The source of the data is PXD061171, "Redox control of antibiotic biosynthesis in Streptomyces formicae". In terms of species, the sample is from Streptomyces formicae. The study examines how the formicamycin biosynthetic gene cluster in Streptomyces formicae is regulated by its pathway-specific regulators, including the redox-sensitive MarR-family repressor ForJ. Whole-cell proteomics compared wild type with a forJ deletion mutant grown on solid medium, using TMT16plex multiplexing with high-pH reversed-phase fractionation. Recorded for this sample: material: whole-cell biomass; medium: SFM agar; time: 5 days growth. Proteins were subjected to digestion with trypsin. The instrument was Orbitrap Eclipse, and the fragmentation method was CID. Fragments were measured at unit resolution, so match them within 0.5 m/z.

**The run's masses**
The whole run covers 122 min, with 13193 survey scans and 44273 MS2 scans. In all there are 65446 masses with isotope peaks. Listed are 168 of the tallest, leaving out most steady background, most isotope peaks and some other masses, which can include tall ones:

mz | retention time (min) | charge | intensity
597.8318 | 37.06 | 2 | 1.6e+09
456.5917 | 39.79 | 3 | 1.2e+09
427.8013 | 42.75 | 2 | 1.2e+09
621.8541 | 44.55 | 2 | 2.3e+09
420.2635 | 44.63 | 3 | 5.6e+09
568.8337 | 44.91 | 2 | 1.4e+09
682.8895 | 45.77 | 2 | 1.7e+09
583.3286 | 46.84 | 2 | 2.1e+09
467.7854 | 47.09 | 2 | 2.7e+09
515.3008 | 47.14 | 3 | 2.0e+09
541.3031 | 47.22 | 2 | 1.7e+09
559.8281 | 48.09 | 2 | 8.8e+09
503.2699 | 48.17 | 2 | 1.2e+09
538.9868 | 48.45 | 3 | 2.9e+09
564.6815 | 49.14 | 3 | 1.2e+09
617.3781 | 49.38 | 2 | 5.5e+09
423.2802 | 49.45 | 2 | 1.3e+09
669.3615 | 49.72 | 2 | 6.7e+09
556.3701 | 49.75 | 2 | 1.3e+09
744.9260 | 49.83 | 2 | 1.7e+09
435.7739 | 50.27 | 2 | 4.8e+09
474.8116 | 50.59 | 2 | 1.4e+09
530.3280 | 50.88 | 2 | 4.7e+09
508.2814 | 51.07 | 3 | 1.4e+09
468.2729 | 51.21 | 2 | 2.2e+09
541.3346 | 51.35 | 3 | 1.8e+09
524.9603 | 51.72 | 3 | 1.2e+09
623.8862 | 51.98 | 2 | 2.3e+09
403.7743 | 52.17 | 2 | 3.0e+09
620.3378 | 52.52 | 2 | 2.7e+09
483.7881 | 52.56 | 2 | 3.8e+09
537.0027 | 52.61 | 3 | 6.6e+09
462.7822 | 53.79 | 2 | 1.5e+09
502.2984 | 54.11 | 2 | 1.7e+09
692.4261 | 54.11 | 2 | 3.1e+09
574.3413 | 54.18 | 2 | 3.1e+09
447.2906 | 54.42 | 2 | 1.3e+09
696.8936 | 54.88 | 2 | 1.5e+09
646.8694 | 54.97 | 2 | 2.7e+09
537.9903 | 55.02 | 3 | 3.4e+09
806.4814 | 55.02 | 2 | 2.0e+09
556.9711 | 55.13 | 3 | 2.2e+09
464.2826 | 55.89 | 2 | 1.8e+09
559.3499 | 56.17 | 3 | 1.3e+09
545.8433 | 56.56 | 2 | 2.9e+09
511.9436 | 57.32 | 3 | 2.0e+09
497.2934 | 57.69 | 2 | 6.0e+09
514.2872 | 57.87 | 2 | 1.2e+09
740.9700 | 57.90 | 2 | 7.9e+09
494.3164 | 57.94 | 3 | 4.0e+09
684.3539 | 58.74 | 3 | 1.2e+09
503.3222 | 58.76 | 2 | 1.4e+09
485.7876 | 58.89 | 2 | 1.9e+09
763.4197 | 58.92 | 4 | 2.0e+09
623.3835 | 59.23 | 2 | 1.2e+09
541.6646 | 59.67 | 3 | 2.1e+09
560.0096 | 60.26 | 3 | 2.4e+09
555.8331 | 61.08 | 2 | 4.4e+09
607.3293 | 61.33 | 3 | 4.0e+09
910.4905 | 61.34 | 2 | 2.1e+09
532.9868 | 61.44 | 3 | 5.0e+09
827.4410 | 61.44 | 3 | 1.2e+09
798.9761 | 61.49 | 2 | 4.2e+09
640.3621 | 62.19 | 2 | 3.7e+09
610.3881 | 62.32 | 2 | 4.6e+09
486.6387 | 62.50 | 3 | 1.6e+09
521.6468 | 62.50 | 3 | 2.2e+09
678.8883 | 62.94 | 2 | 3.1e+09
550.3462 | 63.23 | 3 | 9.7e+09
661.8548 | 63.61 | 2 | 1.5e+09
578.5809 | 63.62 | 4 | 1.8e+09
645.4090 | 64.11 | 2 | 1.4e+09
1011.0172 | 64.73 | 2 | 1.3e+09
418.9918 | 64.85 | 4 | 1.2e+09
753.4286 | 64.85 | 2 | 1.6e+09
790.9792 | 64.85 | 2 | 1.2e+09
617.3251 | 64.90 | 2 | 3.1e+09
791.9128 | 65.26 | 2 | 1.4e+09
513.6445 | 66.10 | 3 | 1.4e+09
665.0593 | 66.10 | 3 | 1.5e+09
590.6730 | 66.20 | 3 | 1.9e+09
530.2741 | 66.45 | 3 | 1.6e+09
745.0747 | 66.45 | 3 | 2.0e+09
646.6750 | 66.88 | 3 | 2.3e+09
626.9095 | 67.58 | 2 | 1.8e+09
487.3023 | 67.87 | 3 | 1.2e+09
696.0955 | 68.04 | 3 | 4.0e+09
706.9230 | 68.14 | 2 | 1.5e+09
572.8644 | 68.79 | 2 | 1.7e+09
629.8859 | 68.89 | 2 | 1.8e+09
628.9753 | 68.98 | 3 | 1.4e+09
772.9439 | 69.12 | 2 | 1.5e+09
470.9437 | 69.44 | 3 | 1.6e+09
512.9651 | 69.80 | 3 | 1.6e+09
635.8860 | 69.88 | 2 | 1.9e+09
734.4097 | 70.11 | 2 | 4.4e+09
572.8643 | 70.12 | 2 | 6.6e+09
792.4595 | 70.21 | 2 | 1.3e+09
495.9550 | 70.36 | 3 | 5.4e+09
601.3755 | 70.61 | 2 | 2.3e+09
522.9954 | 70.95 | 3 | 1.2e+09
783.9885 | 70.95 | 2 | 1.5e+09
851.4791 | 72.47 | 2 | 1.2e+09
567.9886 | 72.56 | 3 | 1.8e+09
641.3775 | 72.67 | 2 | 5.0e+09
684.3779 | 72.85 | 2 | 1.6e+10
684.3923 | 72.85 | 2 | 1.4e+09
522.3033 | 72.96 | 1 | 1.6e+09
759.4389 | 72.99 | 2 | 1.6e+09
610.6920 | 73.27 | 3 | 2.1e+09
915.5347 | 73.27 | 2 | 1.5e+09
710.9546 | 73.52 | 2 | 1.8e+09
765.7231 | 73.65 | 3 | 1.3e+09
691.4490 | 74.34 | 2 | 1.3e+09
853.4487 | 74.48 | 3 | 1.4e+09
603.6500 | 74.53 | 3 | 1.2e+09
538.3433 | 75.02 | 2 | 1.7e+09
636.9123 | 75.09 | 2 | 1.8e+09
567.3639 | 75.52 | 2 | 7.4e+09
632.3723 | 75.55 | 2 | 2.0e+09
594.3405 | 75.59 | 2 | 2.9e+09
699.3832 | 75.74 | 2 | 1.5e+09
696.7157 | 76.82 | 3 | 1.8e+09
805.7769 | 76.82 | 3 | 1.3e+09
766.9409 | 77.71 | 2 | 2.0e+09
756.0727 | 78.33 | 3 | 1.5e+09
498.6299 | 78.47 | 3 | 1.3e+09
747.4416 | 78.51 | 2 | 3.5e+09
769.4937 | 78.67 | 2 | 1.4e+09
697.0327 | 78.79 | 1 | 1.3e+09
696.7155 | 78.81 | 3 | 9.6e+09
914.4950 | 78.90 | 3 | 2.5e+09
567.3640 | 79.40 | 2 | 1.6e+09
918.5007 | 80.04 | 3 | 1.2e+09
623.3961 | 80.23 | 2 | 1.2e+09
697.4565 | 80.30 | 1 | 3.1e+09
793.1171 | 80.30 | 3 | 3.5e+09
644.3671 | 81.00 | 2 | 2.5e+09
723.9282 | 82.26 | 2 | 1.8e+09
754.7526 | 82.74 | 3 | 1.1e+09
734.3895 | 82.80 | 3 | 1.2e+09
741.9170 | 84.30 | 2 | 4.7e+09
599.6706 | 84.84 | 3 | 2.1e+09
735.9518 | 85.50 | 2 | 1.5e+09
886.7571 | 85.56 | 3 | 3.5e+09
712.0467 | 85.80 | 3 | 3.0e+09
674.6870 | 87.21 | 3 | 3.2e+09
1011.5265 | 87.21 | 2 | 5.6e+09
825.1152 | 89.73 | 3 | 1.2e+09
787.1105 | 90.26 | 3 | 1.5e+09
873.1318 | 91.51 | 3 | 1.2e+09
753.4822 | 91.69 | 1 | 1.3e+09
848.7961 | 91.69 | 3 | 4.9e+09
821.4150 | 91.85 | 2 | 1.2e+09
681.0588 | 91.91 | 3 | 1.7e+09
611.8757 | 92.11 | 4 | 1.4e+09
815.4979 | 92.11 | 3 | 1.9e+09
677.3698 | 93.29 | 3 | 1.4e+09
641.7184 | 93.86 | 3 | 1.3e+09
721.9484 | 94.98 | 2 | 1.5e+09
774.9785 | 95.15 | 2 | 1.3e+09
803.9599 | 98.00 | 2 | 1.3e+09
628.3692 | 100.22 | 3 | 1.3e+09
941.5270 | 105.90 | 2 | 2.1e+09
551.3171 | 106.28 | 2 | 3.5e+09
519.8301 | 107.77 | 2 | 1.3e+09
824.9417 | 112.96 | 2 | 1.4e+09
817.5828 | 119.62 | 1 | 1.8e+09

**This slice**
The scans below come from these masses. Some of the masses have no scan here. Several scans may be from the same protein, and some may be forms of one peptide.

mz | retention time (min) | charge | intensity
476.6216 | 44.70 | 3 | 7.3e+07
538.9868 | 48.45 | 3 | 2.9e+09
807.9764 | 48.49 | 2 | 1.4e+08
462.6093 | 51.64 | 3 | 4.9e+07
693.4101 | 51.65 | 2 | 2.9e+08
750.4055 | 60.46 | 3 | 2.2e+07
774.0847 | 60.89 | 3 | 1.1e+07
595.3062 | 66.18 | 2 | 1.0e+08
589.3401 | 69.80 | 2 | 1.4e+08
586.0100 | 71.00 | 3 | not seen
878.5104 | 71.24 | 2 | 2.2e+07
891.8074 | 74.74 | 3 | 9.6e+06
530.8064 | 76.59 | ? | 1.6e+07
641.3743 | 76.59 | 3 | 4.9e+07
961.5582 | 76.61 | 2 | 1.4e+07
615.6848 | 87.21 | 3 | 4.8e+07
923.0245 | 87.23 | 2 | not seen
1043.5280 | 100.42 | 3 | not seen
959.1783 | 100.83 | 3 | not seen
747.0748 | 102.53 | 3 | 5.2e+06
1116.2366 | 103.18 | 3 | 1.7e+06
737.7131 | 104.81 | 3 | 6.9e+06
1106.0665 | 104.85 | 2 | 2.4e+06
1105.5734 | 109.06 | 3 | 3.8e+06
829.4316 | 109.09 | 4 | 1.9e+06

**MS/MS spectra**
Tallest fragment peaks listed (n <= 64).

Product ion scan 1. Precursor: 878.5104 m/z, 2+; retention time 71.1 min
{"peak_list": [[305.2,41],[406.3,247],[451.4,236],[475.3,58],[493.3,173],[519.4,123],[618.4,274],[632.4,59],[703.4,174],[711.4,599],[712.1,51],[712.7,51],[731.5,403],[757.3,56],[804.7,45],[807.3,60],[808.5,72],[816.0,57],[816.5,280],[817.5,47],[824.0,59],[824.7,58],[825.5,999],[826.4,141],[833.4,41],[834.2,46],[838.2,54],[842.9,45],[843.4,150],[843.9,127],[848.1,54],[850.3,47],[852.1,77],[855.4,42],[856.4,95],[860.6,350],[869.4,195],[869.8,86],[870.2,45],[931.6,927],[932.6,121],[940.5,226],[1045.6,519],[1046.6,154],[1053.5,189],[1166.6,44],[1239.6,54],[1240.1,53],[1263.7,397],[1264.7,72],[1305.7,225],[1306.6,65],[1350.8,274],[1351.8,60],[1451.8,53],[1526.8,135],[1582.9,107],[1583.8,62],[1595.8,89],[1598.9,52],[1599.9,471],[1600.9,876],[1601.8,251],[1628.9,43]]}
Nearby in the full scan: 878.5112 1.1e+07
Match: (+304.21)-TSPLLDNPYK(+304.21)
Estimated confidence: 99%
Explained peaks: b1 = 406.3 | y1 = 451.4 | b2-H2O = 475.3 | b2 = 493.3 | y8++ = 632.4 | b4 = 703.4 | y3 = 711.4 | y4-NH3 = 808.5 | b5 = 816.5 | b5 iso1 = 817.5 | y4 = 825.5 | y4 iso1 = 826.4 | p-H2O++ = 869.4 | b6 = 931.6 | b6 iso1 = 932.6 | y5 = 940.5 | b7 = 1045.6 | b7 iso1 = 1046.6 | y6 = 1053.5 | y7 = 1166.6 | y8 = 1263.7 | y8 iso1 = 1264.7 | b9 = 1305.7 | b9 iso1 = 1306.6 | y9 = 1350.8 | y9 iso1 = 1351.8

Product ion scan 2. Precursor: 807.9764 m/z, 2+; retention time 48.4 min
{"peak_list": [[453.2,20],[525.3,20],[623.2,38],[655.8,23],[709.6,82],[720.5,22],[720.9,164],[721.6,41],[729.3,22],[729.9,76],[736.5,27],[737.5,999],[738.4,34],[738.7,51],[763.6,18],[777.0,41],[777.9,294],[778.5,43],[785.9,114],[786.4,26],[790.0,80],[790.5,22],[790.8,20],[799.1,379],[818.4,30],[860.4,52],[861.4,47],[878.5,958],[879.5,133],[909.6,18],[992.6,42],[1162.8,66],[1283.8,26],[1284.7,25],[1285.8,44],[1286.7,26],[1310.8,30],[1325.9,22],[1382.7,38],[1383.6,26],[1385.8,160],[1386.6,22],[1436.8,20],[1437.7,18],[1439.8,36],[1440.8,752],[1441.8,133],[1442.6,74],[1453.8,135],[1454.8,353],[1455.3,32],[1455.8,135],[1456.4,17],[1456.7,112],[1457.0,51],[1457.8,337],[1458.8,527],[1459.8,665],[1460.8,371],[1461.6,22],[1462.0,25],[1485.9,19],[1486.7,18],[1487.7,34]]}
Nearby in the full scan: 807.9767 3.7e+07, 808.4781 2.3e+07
Match: (+304.21)-K(+304.21)PGTGIYDR
Estimated confidence: 99%
Explained peaks: y3 = 453.2 | y5 = 623.2 | a1 = 709.6 | b8++ = 720.9 | b1 = 737.5 | b1 iso1 = 738.4 | p-H2O++ = 799.1 | y8-H2O = 860.4 | y8 = 878.5 | y8 iso1 = 879.5 | b4 = 992.6 | b6 = 1162.8 | b7 = 1325.9 | b8 = 1440.8 | b8 iso1 = 1441.8

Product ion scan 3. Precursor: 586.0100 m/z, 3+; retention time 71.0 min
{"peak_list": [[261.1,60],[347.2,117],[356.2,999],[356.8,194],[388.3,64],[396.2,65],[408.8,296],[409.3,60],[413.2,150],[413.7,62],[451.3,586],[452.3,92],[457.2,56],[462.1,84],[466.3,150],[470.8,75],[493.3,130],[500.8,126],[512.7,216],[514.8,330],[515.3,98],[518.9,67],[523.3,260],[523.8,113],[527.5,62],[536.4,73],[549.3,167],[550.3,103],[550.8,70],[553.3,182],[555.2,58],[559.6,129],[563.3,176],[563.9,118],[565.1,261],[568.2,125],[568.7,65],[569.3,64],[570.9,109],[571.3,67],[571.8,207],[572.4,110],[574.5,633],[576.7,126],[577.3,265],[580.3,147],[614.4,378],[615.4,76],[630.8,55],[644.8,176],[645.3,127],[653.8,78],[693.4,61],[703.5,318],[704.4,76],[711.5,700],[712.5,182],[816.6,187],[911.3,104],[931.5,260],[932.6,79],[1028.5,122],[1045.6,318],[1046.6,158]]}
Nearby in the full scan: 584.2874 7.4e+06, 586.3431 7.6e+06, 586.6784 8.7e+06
The same neutral mass as scan 1, in a different charge state and at about the same time. The peaks in common include that scan's b2, b4, b5, b6, b7, y1 and y3.
Match: (+304.21)-TSPLLDNPYK(+304.21)
Estimated confidence: 99%
Explained peaks: y3++ = 356.2 | b5++ = 408.8 | y1 = 451.3 | y1 iso1 = 452.3 | b6++ = 466.3 | y5++ = 470.8 | b2 = 493.3 | b7++ = 523.3 | y6++ = 527.5 | b8++ = 571.8 | p-H2O+++ = 580.3 | y2 = 614.4 | y2 iso1 = 615.4 | y3-H2O = 693.4 | b4 = 703.5 | b4 iso1 = 704.4 | y3 = 711.5 | y3 iso1 = 712.5 | b5 = 816.6 | b6 = 931.5 | b6 iso1 = 932.6 | b7 = 1045.6 | b7 iso1 = 1046.6

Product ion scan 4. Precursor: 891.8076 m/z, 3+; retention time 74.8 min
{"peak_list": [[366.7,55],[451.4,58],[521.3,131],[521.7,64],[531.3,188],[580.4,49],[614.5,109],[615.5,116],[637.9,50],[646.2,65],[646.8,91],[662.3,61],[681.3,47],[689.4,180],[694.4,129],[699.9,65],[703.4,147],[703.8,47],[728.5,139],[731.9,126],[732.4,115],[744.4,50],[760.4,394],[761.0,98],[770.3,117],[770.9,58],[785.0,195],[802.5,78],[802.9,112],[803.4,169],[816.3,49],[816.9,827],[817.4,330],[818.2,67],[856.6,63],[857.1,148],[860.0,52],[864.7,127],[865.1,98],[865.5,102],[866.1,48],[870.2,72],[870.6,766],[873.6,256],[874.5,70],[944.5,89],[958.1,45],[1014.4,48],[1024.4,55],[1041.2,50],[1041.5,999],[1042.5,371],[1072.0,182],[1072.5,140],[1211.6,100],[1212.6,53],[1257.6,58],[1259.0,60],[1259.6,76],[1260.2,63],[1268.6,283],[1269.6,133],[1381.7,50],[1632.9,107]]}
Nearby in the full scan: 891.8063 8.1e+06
Match: (+304.21)-RGVDIVNM(+15.99)SIGGLPALNDGNNAR
Estimated confidence: 99%
Explained peaks: b4++ = 366.7 | y10++ = 521.3 | y5 = 531.3 | y6 = 646.2 | b9++ = 646.8 | b10++ = 703.4 | b11++ = 731.9 | b4 = 732.4 | y7 = 760.4 | b13++ = 816.9 | y8 = 873.6 | y8 iso1 = 874.5 | y9 = 944.5 | b17++ = 1014.4 | y10-NH3 = 1024.4 | y10 = 1041.5 | y10 iso1 = 1042.5 | b18++ = 1072.0 | y12 = 1211.6 | y12 iso1 = 1212.6 | y13 = 1268.6 | y13 iso1 = 1269.6 | y14 = 1381.7 | b13 = 1632.9

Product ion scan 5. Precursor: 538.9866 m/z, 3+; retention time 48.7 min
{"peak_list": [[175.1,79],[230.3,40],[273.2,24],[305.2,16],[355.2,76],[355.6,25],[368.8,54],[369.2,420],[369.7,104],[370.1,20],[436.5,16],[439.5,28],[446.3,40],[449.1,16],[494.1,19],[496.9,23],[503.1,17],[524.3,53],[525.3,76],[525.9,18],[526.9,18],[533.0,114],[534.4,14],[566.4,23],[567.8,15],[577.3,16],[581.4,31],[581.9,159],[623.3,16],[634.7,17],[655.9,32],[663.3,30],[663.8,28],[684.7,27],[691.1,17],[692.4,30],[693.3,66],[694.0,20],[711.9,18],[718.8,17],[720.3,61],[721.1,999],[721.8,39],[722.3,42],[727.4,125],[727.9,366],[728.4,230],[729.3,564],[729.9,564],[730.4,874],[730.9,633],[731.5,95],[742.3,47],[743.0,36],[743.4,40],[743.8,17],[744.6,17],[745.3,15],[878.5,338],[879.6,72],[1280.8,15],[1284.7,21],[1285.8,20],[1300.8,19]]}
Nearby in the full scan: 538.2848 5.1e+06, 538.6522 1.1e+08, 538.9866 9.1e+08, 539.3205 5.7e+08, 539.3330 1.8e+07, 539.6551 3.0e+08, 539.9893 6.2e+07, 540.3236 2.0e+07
The same neutral mass as scan 2, at another charge and at about the same time. Recurring here: that scan's b8++, y5 and y8.
Match: (+304.21)-K(+304.21)PGTGIYDR
Estimated confidence: 99%
Explained peaks: y1 = 175.1 | y2-NH3 = 273.2 | b1++ = 369.2 | b3++ = 446.3 | b4++ = 496.9 | b5++ = 525.3 | p-H2O+++ = 533.0 | y4 = 566.4 | b6++ = 581.9 | y5 = 623.3 | b7++ = 663.3 | b8++ = 721.1 | y8 = 878.5 | y8 iso1 = 879.6

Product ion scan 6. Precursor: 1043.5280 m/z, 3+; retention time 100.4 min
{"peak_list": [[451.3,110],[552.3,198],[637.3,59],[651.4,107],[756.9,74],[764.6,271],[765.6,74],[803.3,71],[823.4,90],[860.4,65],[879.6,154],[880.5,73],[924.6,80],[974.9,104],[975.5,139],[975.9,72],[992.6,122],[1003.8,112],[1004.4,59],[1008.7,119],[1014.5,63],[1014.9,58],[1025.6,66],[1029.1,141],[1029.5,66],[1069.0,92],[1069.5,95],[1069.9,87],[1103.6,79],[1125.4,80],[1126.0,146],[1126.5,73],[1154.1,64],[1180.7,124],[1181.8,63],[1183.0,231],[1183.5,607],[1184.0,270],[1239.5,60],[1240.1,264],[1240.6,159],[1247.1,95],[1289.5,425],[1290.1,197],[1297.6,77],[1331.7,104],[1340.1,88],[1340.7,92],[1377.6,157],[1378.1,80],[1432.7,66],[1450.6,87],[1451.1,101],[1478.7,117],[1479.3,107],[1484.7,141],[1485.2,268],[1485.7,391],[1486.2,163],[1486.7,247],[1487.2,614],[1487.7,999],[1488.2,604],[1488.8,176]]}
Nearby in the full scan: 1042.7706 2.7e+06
Match: (+304.21)-AC(+57.02)TWTGGC(+57.02)TNVALTEGMIDLVTK(+304.21) with a sodium ion in place of a proton (+21.982 Da) (unlocalised)
Estimated confidence: 40%
Explained peaks: y1 = 451.3 | y2 = 552.3 | b3 = 637.3 | y3 = 651.4 | b11++ = 756.9 | y4 = 764.6 | y4 iso1 = 765.6 | b4 = 823.4 | y5 = 879.6 | y5 iso1 = 880.5 | b5 = 924.6 | b15++ = 974.9 | y6 = 992.6 | b16++ = 1003.8 | b17++ = 1069.5 | b18++ = 1126.0 | y8 = 1180.7 | y8 iso1 = 1181.8 | b19++ = 1183.5 | b20++ = 1240.1 | y20++ = 1247.1 | b21++ = 1289.5 | y21++ = 1297.6 | y9 = 1331.7 | b22++ = 1340.1 | y22++ = 1377.6 | y10 = 1432.7

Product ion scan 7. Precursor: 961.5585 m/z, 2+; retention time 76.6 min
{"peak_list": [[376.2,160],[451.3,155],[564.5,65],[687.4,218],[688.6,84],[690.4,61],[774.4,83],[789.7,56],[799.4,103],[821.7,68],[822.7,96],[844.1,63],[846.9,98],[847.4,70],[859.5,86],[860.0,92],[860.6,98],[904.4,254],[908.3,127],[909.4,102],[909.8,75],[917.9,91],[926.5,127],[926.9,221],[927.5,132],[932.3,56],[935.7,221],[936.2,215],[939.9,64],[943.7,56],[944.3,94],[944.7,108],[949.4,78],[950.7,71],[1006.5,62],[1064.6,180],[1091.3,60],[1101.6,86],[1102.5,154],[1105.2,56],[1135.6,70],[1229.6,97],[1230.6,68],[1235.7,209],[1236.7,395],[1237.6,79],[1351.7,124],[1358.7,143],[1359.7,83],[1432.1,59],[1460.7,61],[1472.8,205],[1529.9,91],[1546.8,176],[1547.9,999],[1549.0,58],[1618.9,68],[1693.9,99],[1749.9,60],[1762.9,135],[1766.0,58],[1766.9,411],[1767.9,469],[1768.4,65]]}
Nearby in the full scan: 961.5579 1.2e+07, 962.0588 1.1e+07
Match: (+304.21)-APVDTALEQELK(+304.21)
Estimated confidence: 99%
Explained peaks: b1 = 376.2 | y1 = 451.3 | y2 = 564.5 | b4 = 687.4 | b4 iso1 = 688.6 | y11++ = 774.4 | y4 = 821.7 | b6 = 859.5 | y5 = 950.7 | b8 = 1101.6 | b9 = 1229.6 | b9 iso1 = 1230.6 | y8 = 1235.7 | b10 = 1358.7 | b10 iso1 = 1359.7 | y11-NH3 = 1529.9 | y11 = 1546.8

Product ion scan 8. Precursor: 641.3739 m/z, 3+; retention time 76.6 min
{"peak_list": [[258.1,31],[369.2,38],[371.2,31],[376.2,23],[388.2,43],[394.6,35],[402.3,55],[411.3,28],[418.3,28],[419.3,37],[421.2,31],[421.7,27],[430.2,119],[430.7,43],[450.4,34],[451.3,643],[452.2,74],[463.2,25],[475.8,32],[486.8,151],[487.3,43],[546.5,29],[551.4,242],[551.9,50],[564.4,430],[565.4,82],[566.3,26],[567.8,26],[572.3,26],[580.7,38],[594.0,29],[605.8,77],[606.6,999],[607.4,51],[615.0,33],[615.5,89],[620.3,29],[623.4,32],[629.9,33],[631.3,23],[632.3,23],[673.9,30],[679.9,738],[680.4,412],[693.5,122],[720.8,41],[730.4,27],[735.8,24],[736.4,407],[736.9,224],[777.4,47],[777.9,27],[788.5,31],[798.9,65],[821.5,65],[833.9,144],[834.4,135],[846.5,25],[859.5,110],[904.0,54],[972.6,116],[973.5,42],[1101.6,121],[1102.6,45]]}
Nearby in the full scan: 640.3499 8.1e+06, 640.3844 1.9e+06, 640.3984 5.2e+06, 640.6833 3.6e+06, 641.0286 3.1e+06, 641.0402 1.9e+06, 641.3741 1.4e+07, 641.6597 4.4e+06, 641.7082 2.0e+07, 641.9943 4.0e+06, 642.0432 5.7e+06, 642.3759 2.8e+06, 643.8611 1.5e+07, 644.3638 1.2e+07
Same neutral mass as scan 7, at another charge and at about the same time. Shared peaks include scan 7's b1, b6, b8, y1, y2 and y4.
Match: (+304.21)-APVDTALEQELK(+304.21)
Estimated confidence: 99%
Explained peaks: b1 = 376.2 | y4++ = 411.3 | b6++ = 430.2 | y1 = 451.3 | y1 iso1 = 452.2 | y5++ = 475.8 | b7++ = 486.8 | b8++ = 551.4 | y2 = 564.4 | y2 iso1 = 565.4 | b3 = 572.3 | b9-H2O++ = 606.6 | b9++ = 615.5 | b10++ = 679.9 | y3 = 693.5 | b11++ = 736.4 | b5 = 788.5 | y4 = 821.5 | b6 = 859.5 | b7 = 972.6 | b7 iso1 = 973.5 | b8 = 1101.6 | b8 iso1 = 1102.6

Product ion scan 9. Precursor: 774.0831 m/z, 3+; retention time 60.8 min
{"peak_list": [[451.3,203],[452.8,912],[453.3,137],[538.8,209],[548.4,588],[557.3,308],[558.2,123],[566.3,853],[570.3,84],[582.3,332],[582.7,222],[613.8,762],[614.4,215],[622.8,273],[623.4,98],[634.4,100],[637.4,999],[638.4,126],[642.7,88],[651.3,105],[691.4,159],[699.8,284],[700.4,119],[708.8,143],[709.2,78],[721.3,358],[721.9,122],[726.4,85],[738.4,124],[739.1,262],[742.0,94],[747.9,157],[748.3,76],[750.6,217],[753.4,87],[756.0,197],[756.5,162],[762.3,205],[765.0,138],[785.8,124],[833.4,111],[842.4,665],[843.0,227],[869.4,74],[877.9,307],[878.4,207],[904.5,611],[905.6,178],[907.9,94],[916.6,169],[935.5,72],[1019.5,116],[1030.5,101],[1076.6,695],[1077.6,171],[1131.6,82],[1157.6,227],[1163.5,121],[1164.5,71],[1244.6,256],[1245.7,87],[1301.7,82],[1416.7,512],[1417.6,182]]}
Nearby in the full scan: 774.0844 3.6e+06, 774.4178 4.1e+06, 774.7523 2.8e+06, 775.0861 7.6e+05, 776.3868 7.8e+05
Match: (+304.21)-AGNSGPGANTIGDPGLADK(+304.21)
Estimated confidence: 99%
Explained peaks: y1 = 451.3 | y6++ = 452.8 | y8++ = 538.8 | b10-H2O++ = 557.3 | y2 = 566.3 | b11-H2O++ = 613.8 | b11++ = 622.8 | b4 = 634.4 | y3 = 637.4 | y3 iso1 = 638.4 | b12++ = 651.3 | b5 = 691.4 | b13-H2O++ = 699.8 | b13++ = 708.8 | y12++ = 738.4 | b14-H2O++ = 748.3 | y4 = 750.6 | b16-H2O++ = 833.4 | b16++ = 842.4 | b17++ = 877.9 | y6 = 904.5 | y6 iso1 = 905.6 | b8 = 916.6 | y7 = 1019.5 | b9 = 1030.5 | y8 = 1076.6 | y8 iso1 = 1077.6 | b10 = 1131.6 | b11 = 1244.6 | b11 iso1 = 1245.7 | b12 = 1301.7 | b13 = 1416.7 | b13 iso1 = 1417.6

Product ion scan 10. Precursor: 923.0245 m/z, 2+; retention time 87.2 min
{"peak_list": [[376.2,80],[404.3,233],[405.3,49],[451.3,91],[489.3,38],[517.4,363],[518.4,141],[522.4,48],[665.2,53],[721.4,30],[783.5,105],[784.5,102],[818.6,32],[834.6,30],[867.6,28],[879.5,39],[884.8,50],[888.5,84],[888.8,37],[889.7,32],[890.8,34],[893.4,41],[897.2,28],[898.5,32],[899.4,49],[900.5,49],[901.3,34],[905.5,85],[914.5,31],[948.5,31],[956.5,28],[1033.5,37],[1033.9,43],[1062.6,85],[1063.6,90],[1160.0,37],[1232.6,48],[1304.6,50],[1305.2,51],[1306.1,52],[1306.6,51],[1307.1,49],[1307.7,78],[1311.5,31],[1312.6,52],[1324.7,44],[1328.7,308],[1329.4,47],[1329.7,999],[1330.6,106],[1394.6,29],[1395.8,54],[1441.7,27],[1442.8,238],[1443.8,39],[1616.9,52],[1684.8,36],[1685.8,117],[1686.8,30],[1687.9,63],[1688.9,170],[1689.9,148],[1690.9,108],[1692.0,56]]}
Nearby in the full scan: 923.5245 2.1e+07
Match: (+304.21)-VIPGFEDFNAK(+304.21)
Estimated confidence: 99%
Explained peaks: a1 = 376.2 | b1 = 404.3 | b1 iso1 = 405.3 | y1 = 451.3 | a2 = 489.3 | b2 = 517.4 | b2 iso1 = 518.4 | y2 = 522.4 | y10++ = 721.4 | y4 = 783.5 | b5 = 818.6 | y5 = 898.5 | b7 = 1062.6 | b9-NH3 = 1306.6 | y9 = 1328.7 | b10 = 1394.6 | y10 = 1441.7

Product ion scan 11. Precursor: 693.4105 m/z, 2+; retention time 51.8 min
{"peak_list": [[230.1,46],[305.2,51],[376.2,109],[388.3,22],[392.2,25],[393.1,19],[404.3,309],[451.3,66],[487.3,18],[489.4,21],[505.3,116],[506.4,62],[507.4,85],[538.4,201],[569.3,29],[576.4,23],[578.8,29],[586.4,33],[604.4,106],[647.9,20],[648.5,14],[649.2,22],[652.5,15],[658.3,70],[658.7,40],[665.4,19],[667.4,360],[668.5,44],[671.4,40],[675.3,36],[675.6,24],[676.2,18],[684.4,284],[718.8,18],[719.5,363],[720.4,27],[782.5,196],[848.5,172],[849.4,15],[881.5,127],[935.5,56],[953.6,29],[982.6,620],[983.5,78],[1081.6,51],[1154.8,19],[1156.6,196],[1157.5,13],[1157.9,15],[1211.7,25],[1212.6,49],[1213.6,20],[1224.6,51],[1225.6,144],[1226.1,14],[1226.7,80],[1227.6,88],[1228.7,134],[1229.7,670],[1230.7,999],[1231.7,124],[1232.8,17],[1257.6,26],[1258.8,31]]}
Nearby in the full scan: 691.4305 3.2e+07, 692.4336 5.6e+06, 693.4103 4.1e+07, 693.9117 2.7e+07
Match: (+304.21)-VTVDESK(+304.21)
Estimated confidence: 99%
Explained peaks: a1 = 376.2 | b1 = 404.3 | y1 = 451.3 | b2 = 505.3 | y2 = 538.4 | a3 = 576.4 | b3-H2O = 586.4 | b3 = 604.4 | y3 = 667.4 | y3 iso1 = 668.5 | p-H2O++ = 684.4 | b4 = 719.5 | b4 iso1 = 720.4 | y4 = 782.5 | b5 = 848.5 | b5 iso1 = 849.4 | y5 = 881.5 | b6 = 935.5 | y6 = 982.6 | y6 iso1 = 983.5

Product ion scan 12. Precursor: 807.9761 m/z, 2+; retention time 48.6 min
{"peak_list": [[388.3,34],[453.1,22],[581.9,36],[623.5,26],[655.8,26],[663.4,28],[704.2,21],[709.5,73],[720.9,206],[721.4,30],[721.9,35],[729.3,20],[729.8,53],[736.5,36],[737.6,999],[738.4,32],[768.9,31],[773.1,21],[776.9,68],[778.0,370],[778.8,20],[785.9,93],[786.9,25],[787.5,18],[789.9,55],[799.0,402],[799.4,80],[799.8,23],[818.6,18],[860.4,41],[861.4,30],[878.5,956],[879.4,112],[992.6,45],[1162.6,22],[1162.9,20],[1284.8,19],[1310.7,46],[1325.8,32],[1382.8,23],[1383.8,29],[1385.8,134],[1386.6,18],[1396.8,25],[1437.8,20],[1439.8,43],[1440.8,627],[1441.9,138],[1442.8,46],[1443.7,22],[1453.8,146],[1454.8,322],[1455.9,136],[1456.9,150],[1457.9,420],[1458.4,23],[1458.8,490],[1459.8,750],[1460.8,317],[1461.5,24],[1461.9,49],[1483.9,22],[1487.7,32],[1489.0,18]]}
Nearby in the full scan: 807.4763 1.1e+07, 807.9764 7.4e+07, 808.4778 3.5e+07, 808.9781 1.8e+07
The same neutral mass as scan 5, at another charge and at about the same time. Shared peaks include that scan's b8++, y5 and y8.
Match: (+304.21)-K(+304.21)PGTGIYDR
Estimated confidence: 95%
Explained peaks: y3 = 453.1 | y5 = 623.5 | a1 = 709.5 | b8++ = 720.9 | b1 = 737.6 | b1 iso1 = 738.4 | p-H2O++ = 799.0 | y8-H2O = 860.4 | y8 = 878.5 | y8 iso1 = 879.4 | b4 = 992.6 | b6 = 1162.6 | b7 = 1325.8 | b8 = 1440.8 | b8 iso1 = 1441.9

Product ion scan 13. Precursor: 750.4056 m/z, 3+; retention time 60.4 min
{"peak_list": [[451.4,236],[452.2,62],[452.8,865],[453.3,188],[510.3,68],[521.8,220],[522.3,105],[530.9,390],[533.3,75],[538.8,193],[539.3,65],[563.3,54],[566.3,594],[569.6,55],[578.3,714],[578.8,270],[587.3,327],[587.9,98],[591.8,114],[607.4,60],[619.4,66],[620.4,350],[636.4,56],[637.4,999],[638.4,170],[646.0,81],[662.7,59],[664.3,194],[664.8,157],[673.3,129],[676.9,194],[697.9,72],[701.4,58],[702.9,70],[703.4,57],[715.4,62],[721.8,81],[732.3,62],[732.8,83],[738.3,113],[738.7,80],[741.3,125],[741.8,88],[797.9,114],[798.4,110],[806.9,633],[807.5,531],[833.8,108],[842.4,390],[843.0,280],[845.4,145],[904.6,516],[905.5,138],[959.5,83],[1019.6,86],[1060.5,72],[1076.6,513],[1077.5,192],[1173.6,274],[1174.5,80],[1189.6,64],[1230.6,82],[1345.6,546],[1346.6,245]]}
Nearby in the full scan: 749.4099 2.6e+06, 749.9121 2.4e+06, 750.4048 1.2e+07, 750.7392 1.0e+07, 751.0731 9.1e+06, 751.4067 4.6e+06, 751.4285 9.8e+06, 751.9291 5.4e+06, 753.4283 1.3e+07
Compared with scan 9, this peptide measures about 71.03 Da lighter. The peaks in common include scan 9's y2, y3, y6, y6++, y7, y8, y8++ and y12++. Moved by the same mass: that scan's b4 to 563.3 (b3 here), b5 to 620.4 (b4 here), b8 to 845.4 (b7 here), b9 to 959.5 (b8 here), b10 to 1060.5 (b9 here).
Match: (+304.21)-GNSGPGANTIGDPGLADK(+304.21)
Estimated confidence: 99%
Explained peaks: y1 = 451.4 | y1 iso1 = 452.2 | y6++ = 452.8 | y7++ = 510.3 | b9-H2O++ = 521.8 | b9++ = 530.9 | y8++ = 538.8 | b3 = 563.3 | y2 = 566.3 | b10-H2O++ = 578.3 | b10++ = 587.3 | y3-H2O = 619.4 | b4 = 620.4 | y3 = 637.4 | y3 iso1 = 638.4 | y10++ = 646.0 | b12++ = 673.3 | y11++ = 702.9 | b13++ = 721.8 | y12++ = 738.3 | b15-H2O++ = 797.9 | b15++ = 806.9 | y5 = 807.5 | b16++ = 842.4 | b7 = 845.4 | y6 = 904.6 | y6 iso1 = 905.5 | b8 = 959.5 | y7 = 1019.6 | b9 = 1060.5 | y8 = 1076.6 | y8 iso1 = 1077.5 | b10 = 1173.6 | b10 iso1 = 1174.5 | y9 = 1189.6 | b11 = 1230.6 | b12 = 1345.6 | b12 iso1 = 1346.6

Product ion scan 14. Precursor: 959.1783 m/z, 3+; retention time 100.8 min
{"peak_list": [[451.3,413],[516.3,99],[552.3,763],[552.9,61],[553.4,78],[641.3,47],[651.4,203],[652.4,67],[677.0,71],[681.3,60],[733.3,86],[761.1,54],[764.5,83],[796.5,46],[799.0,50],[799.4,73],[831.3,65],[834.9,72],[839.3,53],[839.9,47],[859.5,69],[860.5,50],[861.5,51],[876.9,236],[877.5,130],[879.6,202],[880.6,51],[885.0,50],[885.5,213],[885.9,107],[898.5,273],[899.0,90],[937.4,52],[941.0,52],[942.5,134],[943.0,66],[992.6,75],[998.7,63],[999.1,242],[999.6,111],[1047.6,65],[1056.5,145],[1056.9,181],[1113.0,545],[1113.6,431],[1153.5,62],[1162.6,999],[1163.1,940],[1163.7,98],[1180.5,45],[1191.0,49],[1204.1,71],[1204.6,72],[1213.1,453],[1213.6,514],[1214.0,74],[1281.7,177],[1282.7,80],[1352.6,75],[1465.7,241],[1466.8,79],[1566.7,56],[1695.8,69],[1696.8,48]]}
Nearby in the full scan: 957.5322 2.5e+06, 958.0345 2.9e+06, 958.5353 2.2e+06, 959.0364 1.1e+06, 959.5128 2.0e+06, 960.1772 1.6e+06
Match: (+304.21)-TWTGGC(+57.02)TNVALTEGMIDLVTK(+304.21)
Estimated confidence: 99%
Explained peaks: y1 = 451.3 | y2 = 552.3 | y3 = 651.4 | y3 iso1 = 652.4 | b10++ = 677.0 | b11++ = 733.3 | y4 = 764.5 | y5-H2O = 861.5 | b14++ = 876.9 | y5 = 879.6 | y5 iso1 = 880.6 | b15++ = 942.5 | y6 = 992.6 | b16++ = 999.1 | b17-H2O++ = 1047.6 | b17++ = 1056.9 | b18++ = 1113.0 | b19++ = 1162.6 | b20-H2O++ = 1204.1 | b20++ = 1213.6 | b9 = 1281.7 | b9 iso1 = 1282.7 | b10 = 1352.6 | b11 = 1465.7 | b11 iso1 = 1466.8 | b12 = 1566.7 | b13 = 1695.8 | b13 iso1 = 1696.8

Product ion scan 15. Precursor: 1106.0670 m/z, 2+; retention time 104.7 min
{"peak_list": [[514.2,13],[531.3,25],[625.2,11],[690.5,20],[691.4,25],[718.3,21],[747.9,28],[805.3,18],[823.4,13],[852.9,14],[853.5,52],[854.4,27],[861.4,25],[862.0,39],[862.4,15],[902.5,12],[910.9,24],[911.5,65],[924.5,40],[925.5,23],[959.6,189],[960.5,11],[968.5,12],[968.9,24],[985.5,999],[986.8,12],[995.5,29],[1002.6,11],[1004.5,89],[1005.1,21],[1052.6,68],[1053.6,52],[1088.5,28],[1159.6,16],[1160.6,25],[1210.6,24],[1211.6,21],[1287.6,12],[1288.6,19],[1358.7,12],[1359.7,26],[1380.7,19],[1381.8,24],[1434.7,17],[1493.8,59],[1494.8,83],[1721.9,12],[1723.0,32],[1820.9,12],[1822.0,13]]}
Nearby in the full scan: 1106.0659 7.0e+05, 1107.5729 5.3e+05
Match: (+304.21)-GEQAYAQGTGLIDIVDAW
Estimated confidence: 90%
Explained peaks: b4 = 690.5 | y6 = 718.3 | b5 = 853.5 | b5 iso1 = 854.4 | b6 = 924.5 | b6 iso1 = 925.5 | b7 = 1052.6 | b7 iso1 = 1053.6 | b9 = 1210.6 | b9 iso1 = 1211.6 | b11 = 1380.7 | b12 = 1493.8 | b14 = 1721.9 | b15 = 1820.9 | b15 iso1 = 1822.0

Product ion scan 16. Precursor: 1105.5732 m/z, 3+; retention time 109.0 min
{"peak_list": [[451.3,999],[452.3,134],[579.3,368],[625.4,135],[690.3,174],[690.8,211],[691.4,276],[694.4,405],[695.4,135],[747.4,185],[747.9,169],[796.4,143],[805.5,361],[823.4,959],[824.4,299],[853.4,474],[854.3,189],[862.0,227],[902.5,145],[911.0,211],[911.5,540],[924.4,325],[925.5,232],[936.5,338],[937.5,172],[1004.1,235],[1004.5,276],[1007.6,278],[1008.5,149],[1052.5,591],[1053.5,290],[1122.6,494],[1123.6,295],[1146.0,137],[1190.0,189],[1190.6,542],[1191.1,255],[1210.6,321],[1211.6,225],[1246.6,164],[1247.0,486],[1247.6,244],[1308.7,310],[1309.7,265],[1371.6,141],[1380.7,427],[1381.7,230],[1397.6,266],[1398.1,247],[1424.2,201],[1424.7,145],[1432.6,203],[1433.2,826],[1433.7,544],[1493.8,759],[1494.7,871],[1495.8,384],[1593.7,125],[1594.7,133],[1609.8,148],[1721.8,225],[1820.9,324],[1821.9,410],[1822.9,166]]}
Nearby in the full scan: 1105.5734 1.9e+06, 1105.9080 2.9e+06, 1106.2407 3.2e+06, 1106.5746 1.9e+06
Compared with scan 15, the neutral mass is about 1103.58 Da heavier. Shared peaks include that scan's b5, b6, b7, b9, b11, b12, b14 and b15. Shifted by that mass: scan 15's y6 to 1821.9 (y14 here).
Match: (+304.21)-GEQAYAQGTGLIDIVDAWDAIEDGAK(+304.21)
Estimated confidence: 99%
Explained peaks: y1 = 451.3 | y1 iso1 = 452.3 | y3 = 579.3 | b4 = 690.3 | b11++ or y10++ = 690.8 | y4 = 694.4 | y4 iso1 = 695.4 | y11++ or b12++ = 747.9 | y5 = 823.4 | y5 iso1 = 824.4 | b5 = 853.4 | b5 iso1 = 854.3 | b15++ = 911.0 | b6 = 924.4 | b6 iso1 = 925.5 | y6 = 936.5 | y6 iso1 = 937.5 | b17++ = 1004.1 | y7 = 1007.6 | y7 iso1 = 1008.5 | b7 = 1052.5 | b7 iso1 = 1053.5 | y8 = 1122.6 | y8 iso1 = 1123.6 | b20++ = 1190.0 | b9 = 1210.6 | b9 iso1 = 1211.6 | b21++ = 1247.0 | y9 = 1308.7 | y9 iso1 = 1309.7 | b11 = 1380.7 | b11 iso1 = 1381.7 | b24++ = 1397.6 | b25++ = 1433.2 | b12 = 1493.8 | y11 = 1494.7 | y11 iso1 = 1495.8 | y12 = 1593.7 | y12 iso1 = 1594.7 | b14 = 1721.8 | b15 = 1820.9 | y14 = 1821.9 | y14 iso1 = 1822.9

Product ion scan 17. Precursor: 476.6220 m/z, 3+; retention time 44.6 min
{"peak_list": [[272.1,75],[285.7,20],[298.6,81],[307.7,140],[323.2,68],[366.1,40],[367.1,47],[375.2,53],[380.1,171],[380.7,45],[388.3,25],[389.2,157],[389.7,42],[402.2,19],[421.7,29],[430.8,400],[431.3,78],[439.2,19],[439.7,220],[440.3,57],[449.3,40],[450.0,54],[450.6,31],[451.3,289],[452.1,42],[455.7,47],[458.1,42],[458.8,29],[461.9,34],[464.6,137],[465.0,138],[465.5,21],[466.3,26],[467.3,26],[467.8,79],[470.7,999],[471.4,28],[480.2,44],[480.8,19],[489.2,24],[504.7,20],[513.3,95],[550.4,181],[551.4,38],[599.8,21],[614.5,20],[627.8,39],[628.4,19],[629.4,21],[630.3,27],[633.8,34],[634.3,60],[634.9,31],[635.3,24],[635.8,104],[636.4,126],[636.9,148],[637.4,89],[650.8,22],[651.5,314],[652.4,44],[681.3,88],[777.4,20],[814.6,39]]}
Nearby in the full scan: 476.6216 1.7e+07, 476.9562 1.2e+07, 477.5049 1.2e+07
Match: (+304.21)-AHTYTVK(+304.21)
Estimated confidence: 95%
Explained peaks: b3++ = 307.7 | b4-H2O++ = 380.1 | b4++ = 389.2 | b5-H2O++ = 430.8 | b5++ = 439.7 | y1 = 451.3 | y1 iso1 = 452.1 | p-H2O+++ = 470.7 | b2 = 513.3 | y2 = 550.4 | y2 iso1 = 551.4 | y3 = 651.5 | y3 iso1 = 652.4 | b4 = 777.4 | y4 = 814.6

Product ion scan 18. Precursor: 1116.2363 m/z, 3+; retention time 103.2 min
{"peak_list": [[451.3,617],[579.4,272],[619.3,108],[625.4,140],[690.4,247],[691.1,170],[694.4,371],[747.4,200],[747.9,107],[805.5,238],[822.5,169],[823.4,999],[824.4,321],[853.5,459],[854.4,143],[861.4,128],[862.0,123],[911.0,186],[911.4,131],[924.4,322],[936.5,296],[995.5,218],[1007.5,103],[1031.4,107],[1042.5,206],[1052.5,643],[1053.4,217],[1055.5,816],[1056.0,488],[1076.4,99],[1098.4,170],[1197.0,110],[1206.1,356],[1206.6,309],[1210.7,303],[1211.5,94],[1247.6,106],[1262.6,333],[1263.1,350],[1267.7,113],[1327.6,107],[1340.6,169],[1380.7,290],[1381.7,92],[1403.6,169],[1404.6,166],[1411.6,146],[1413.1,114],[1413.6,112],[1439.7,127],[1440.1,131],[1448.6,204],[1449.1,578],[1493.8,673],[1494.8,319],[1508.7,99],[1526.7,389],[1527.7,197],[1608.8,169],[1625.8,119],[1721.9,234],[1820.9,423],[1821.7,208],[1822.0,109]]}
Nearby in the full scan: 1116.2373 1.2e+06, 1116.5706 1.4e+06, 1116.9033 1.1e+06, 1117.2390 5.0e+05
Compared with scan 16, this peptide measures about 31.99 Da heavier. Shared peaks include that scan's b15, b15++, y1, y3, y4, y5, y6 and y7. Shifted by that mass, divided by the ion's charge: scan 16's b20++ to 1206.1, b21++ to 1263.1, b25++ to 1449.1, y9 to 1340.6, y11 to 1526.7.
Match: (+304.21)-GEQAYAQGTGLIDIVDAW(+31.99)DAIEDGAK(+304.21)
Estimated confidence: 85%
Explained peaks: y1 = 451.3 | y3 = 579.4 | b3 = 619.3 | b4 = 690.4 | b11++ = 691.1 | y4 = 694.4 | b12++ = 747.4 | y5 = 823.4 | y5 iso1 = 824.4 | b5 = 853.5 | b5 iso1 = 854.4 | b15++ = 911.0 | b6 = 924.4 | y6 = 936.5 | y7 = 1007.5 | b7 = 1052.5 | b7 iso1 = 1053.4 | b20++ = 1206.1 | b9 = 1210.7 | b9 iso1 = 1211.5 | y21++ = 1247.6 | b21++ = 1263.1 | b10 = 1267.7 | b22++ = 1327.6 | y9 = 1340.6 | b11 = 1380.7 | b11 iso1 = 1381.7 | y10 = 1411.6 | b24++ = 1413.1 | b25-H2O++ = 1439.7 | b25++ = 1449.1 | b12 = 1493.8 | b12 iso1 = 1494.8 | y11-H2O = 1508.7 | y11 = 1526.7 | y11 iso1 = 1527.7 | b13 = 1608.8 | y12 = 1625.8 | b14 = 1721.9 | b15 = 1820.9

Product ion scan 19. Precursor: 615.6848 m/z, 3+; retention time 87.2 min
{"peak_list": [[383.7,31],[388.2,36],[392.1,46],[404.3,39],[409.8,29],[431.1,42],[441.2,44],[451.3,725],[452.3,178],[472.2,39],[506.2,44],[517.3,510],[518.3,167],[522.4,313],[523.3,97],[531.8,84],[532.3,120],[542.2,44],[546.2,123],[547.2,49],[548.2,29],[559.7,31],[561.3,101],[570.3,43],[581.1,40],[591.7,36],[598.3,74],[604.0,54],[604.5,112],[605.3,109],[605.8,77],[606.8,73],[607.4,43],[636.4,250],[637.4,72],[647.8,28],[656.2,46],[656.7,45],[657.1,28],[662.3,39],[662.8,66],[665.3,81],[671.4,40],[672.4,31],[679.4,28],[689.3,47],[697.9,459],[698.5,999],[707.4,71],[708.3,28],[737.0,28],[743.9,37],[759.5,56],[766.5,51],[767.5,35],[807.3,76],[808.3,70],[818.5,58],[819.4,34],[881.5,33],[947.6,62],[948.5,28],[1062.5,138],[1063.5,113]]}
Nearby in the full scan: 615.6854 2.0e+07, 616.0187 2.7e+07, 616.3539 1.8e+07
Same neutral mass as scan 10, in a different charge state and at about the same time. Recurring here: that scan's b1, b2, b5, b7, y1 and y2.
Match: (+304.21)-VIPGFEDFNAK(+304.21)
Estimated confidence: 99%
Explained peaks: b1 = 404.3 | b5++ = 409.8 | y1 = 451.3 | y1 iso1 = 452.3 | b2 = 517.3 | b2 iso1 = 518.3 | y2 = 522.4 | y2 iso1 = 523.3 | b7++ = 531.8 | y3 = 636.4 | y3 iso1 = 637.4 | b9++ = 662.3 | y9++ = 665.3 | b4 = 671.4 | b10++ = 697.9 | y4-NH3 = 766.5 | b5 = 818.5 | b5 iso1 = 819.4 | b6 = 947.6 | b6 iso1 = 948.5 | b7 = 1062.5 | b7 iso1 = 1063.5

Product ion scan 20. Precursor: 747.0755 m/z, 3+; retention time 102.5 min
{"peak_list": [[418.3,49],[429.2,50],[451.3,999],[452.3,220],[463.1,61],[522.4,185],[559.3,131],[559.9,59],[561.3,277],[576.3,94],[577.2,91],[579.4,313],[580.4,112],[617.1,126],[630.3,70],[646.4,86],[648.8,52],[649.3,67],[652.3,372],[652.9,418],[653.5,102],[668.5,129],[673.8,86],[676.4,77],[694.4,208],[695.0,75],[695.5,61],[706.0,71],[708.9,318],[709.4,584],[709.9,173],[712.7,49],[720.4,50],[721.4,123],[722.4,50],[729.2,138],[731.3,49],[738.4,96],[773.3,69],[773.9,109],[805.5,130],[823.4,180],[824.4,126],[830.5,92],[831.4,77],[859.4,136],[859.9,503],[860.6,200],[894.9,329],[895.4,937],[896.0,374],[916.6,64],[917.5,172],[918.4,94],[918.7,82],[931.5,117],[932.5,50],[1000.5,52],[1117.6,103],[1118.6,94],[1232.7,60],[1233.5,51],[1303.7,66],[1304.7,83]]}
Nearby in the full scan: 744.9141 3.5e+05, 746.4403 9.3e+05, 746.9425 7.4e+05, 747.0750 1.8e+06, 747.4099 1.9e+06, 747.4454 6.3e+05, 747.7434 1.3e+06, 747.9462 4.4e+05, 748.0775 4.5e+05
Against scan 16, the neutral mass is about 1075.49 Da lighter. Shared peaks include that scan's y1, y3, y4 and y5. Shifted by that mass, divided by the ion's charge: that scan's b12 to 418.3 (b1 here), b14 to 646.4 (b3 here), b20++ to 652.3 (b9++ here), b21++ to 709.4 (b10++ here), b24++ to 859.9 (b13++ here).
Match: (+304.21)-IDIVDAWDAIEDGAK(+304.21)
Estimated confidence: 99%
Explained peaks: b1 = 418.3 | y1 = 451.3 | y1 iso1 = 452.3 | y2 = 522.4 | b7++ = 559.3 | y3 = 579.4 | y3 iso1 = 580.4 | b8++ = 617.1 | b3 = 646.4 | b9++ = 652.3 | y4-H2O = 676.4 | y4 = 694.4 | b10++ = 709.4 | b11++ = 773.9 | y5-H2O = 805.5 | y5 = 823.4 | b13++ = 859.9 | b5 = 860.6 | b14++ = 895.4 | b6 = 931.5 | b6 iso1 = 932.5 | b7 = 1117.6 | b8 = 1232.7 | b8 iso1 = 1233.5 | b9 = 1303.7

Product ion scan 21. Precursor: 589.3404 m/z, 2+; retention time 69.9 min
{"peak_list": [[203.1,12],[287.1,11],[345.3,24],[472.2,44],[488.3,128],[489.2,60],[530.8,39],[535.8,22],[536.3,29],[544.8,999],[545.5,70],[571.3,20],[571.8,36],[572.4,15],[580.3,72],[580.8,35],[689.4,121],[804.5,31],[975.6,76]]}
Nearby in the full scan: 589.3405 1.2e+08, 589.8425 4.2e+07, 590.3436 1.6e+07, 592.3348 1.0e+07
Match: (+304.21)-ATLVDGNLA
Estimated confidence: 90%
Explained peaks: y2 = 203.1 | y5-NH3 = 472.2 | y6-NH3 = 571.3 | p-H2O++ = 580.3 | b4 = 689.4 | b5 = 804.5 | b7 = 975.6

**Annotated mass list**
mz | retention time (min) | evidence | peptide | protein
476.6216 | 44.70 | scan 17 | (+304.21)-AHTYTVK(+304.21) | Outer membrane stress sensor protease DegS (A0A291Q840)
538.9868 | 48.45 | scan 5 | (+304.21)-K(+304.21)PGTGIYDR | Outer membrane stress sensor protease DegS (A0A291Q840)
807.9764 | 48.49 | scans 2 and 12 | (+304.21)-K(+304.21)PGTGIYDR | Outer membrane stress sensor protease DegS (A0A291Q840)
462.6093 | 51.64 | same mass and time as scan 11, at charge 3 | (+304.21)-VTVDESK(+304.21) | Outer membrane stress sensor protease DegS (A0A291Q840)
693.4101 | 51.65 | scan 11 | (+304.21)-VTVDESK(+304.21) | Outer membrane stress sensor protease DegS (A0A291Q840)
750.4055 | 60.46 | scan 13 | (+304.21)-GNSGPGANTIGDPGLADK(+304.21) | Outer membrane stress sensor protease DegS (A0A291Q840)
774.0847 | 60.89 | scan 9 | (+304.21)-AGNSGPGANTIGDPGLADK(+304.21) | Outer membrane stress sensor protease DegS (A0A291Q840)
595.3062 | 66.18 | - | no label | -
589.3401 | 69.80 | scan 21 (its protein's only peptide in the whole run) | (+304.21)-ATLVDGNLA | pyrC (rests on one peptide)
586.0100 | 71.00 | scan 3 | (+304.21)-TSPLLDNPYK(+304.21) | Outer membrane stress sensor protease DegS (A0A291Q840)
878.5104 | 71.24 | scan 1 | (+304.21)-TSPLLDNPYK(+304.21) | Outer membrane stress sensor protease DegS (A0A291Q840)
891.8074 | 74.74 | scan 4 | (+304.21)-RGVDIVNM(+15.99)SIGGLPALNDGNNAR | Outer membrane stress sensor protease DegS (A0A291Q840)
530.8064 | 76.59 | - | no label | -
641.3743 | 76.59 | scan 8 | (+304.21)-APVDTALEQELK(+304.21) | Outer membrane stress sensor protease DegS (A0A291Q840)
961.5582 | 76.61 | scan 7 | (+304.21)-APVDTALEQELK(+304.21) | Outer membrane stress sensor protease DegS (A0A291Q840)
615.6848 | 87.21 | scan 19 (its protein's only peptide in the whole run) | (+304.21)-VIPGFEDFNAK(+304.21) | Formate dehydrogenase oxidoreductase protein (A0A291Q608) (rests on one peptide)
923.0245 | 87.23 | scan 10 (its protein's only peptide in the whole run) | (+304.21)-VIPGFEDFNAK(+304.21) | Formate dehydrogenase oxidoreductase protein (A0A291Q608) (rests on one peptide)
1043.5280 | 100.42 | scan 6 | (+304.21)-AC(+57.02)TWTGGC(+57.02)TNVALTEGMIDLVTK(+304.21) and a sodium ion in place of a proton (+21.982 Da), position not fixed by the fragments (only a guess) | Outer membrane stress sensor protease DegS (A0A291Q840), if the peptide is right
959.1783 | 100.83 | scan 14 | (+304.21)-TWTGGC(+57.02)TNVALTEGMIDLVTK(+304.21) | Outer membrane stress sensor protease DegS (A0A291Q840)
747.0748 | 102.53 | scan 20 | (+304.21)-IDIVDAWDAIEDGAK(+304.21) | Outer membrane stress sensor protease DegS (A0A291Q840)
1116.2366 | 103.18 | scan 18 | (+304.21)-GEQAYAQGTGLIDIVDAW(+31.99)DAIEDGAK(+304.21) | Outer membrane stress sensor protease DegS (A0A291Q840)
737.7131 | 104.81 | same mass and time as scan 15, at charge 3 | (+304.21)-GEQAYAQGTGLIDIVDAW | Outer membrane stress sensor protease DegS (A0A291Q840)
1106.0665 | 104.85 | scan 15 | (+304.21)-GEQAYAQGTGLIDIVDAW | Outer membrane stress sensor protease DegS (A0A291Q840)
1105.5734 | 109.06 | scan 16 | (+304.21)-GEQAYAQGTGLIDIVDAWDAIEDGAK(+304.21) | Outer membrane stress sensor protease DegS (A0A291Q840)
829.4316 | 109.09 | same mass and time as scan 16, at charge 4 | (+304.21)-GEQAYAQGTGLIDIVDAWDAIEDGAK(+304.21) | Outer membrane stress sensor protease DegS (A0A291Q840)

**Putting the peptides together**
- Scans 1, 2, 3, 4, 5, 7, 8, 9, 11, 12, 13, 14, 15, 16, 17, 18 and 20: 12 peptides of Outer membrane stress sensor protease DegS (KY5_2774, A0A291Q840). These scans cover residues 416-459, 478-496, 620-673, 871-880 and 1034-1040 of its 1094 residues. Scan 6 may belong here too.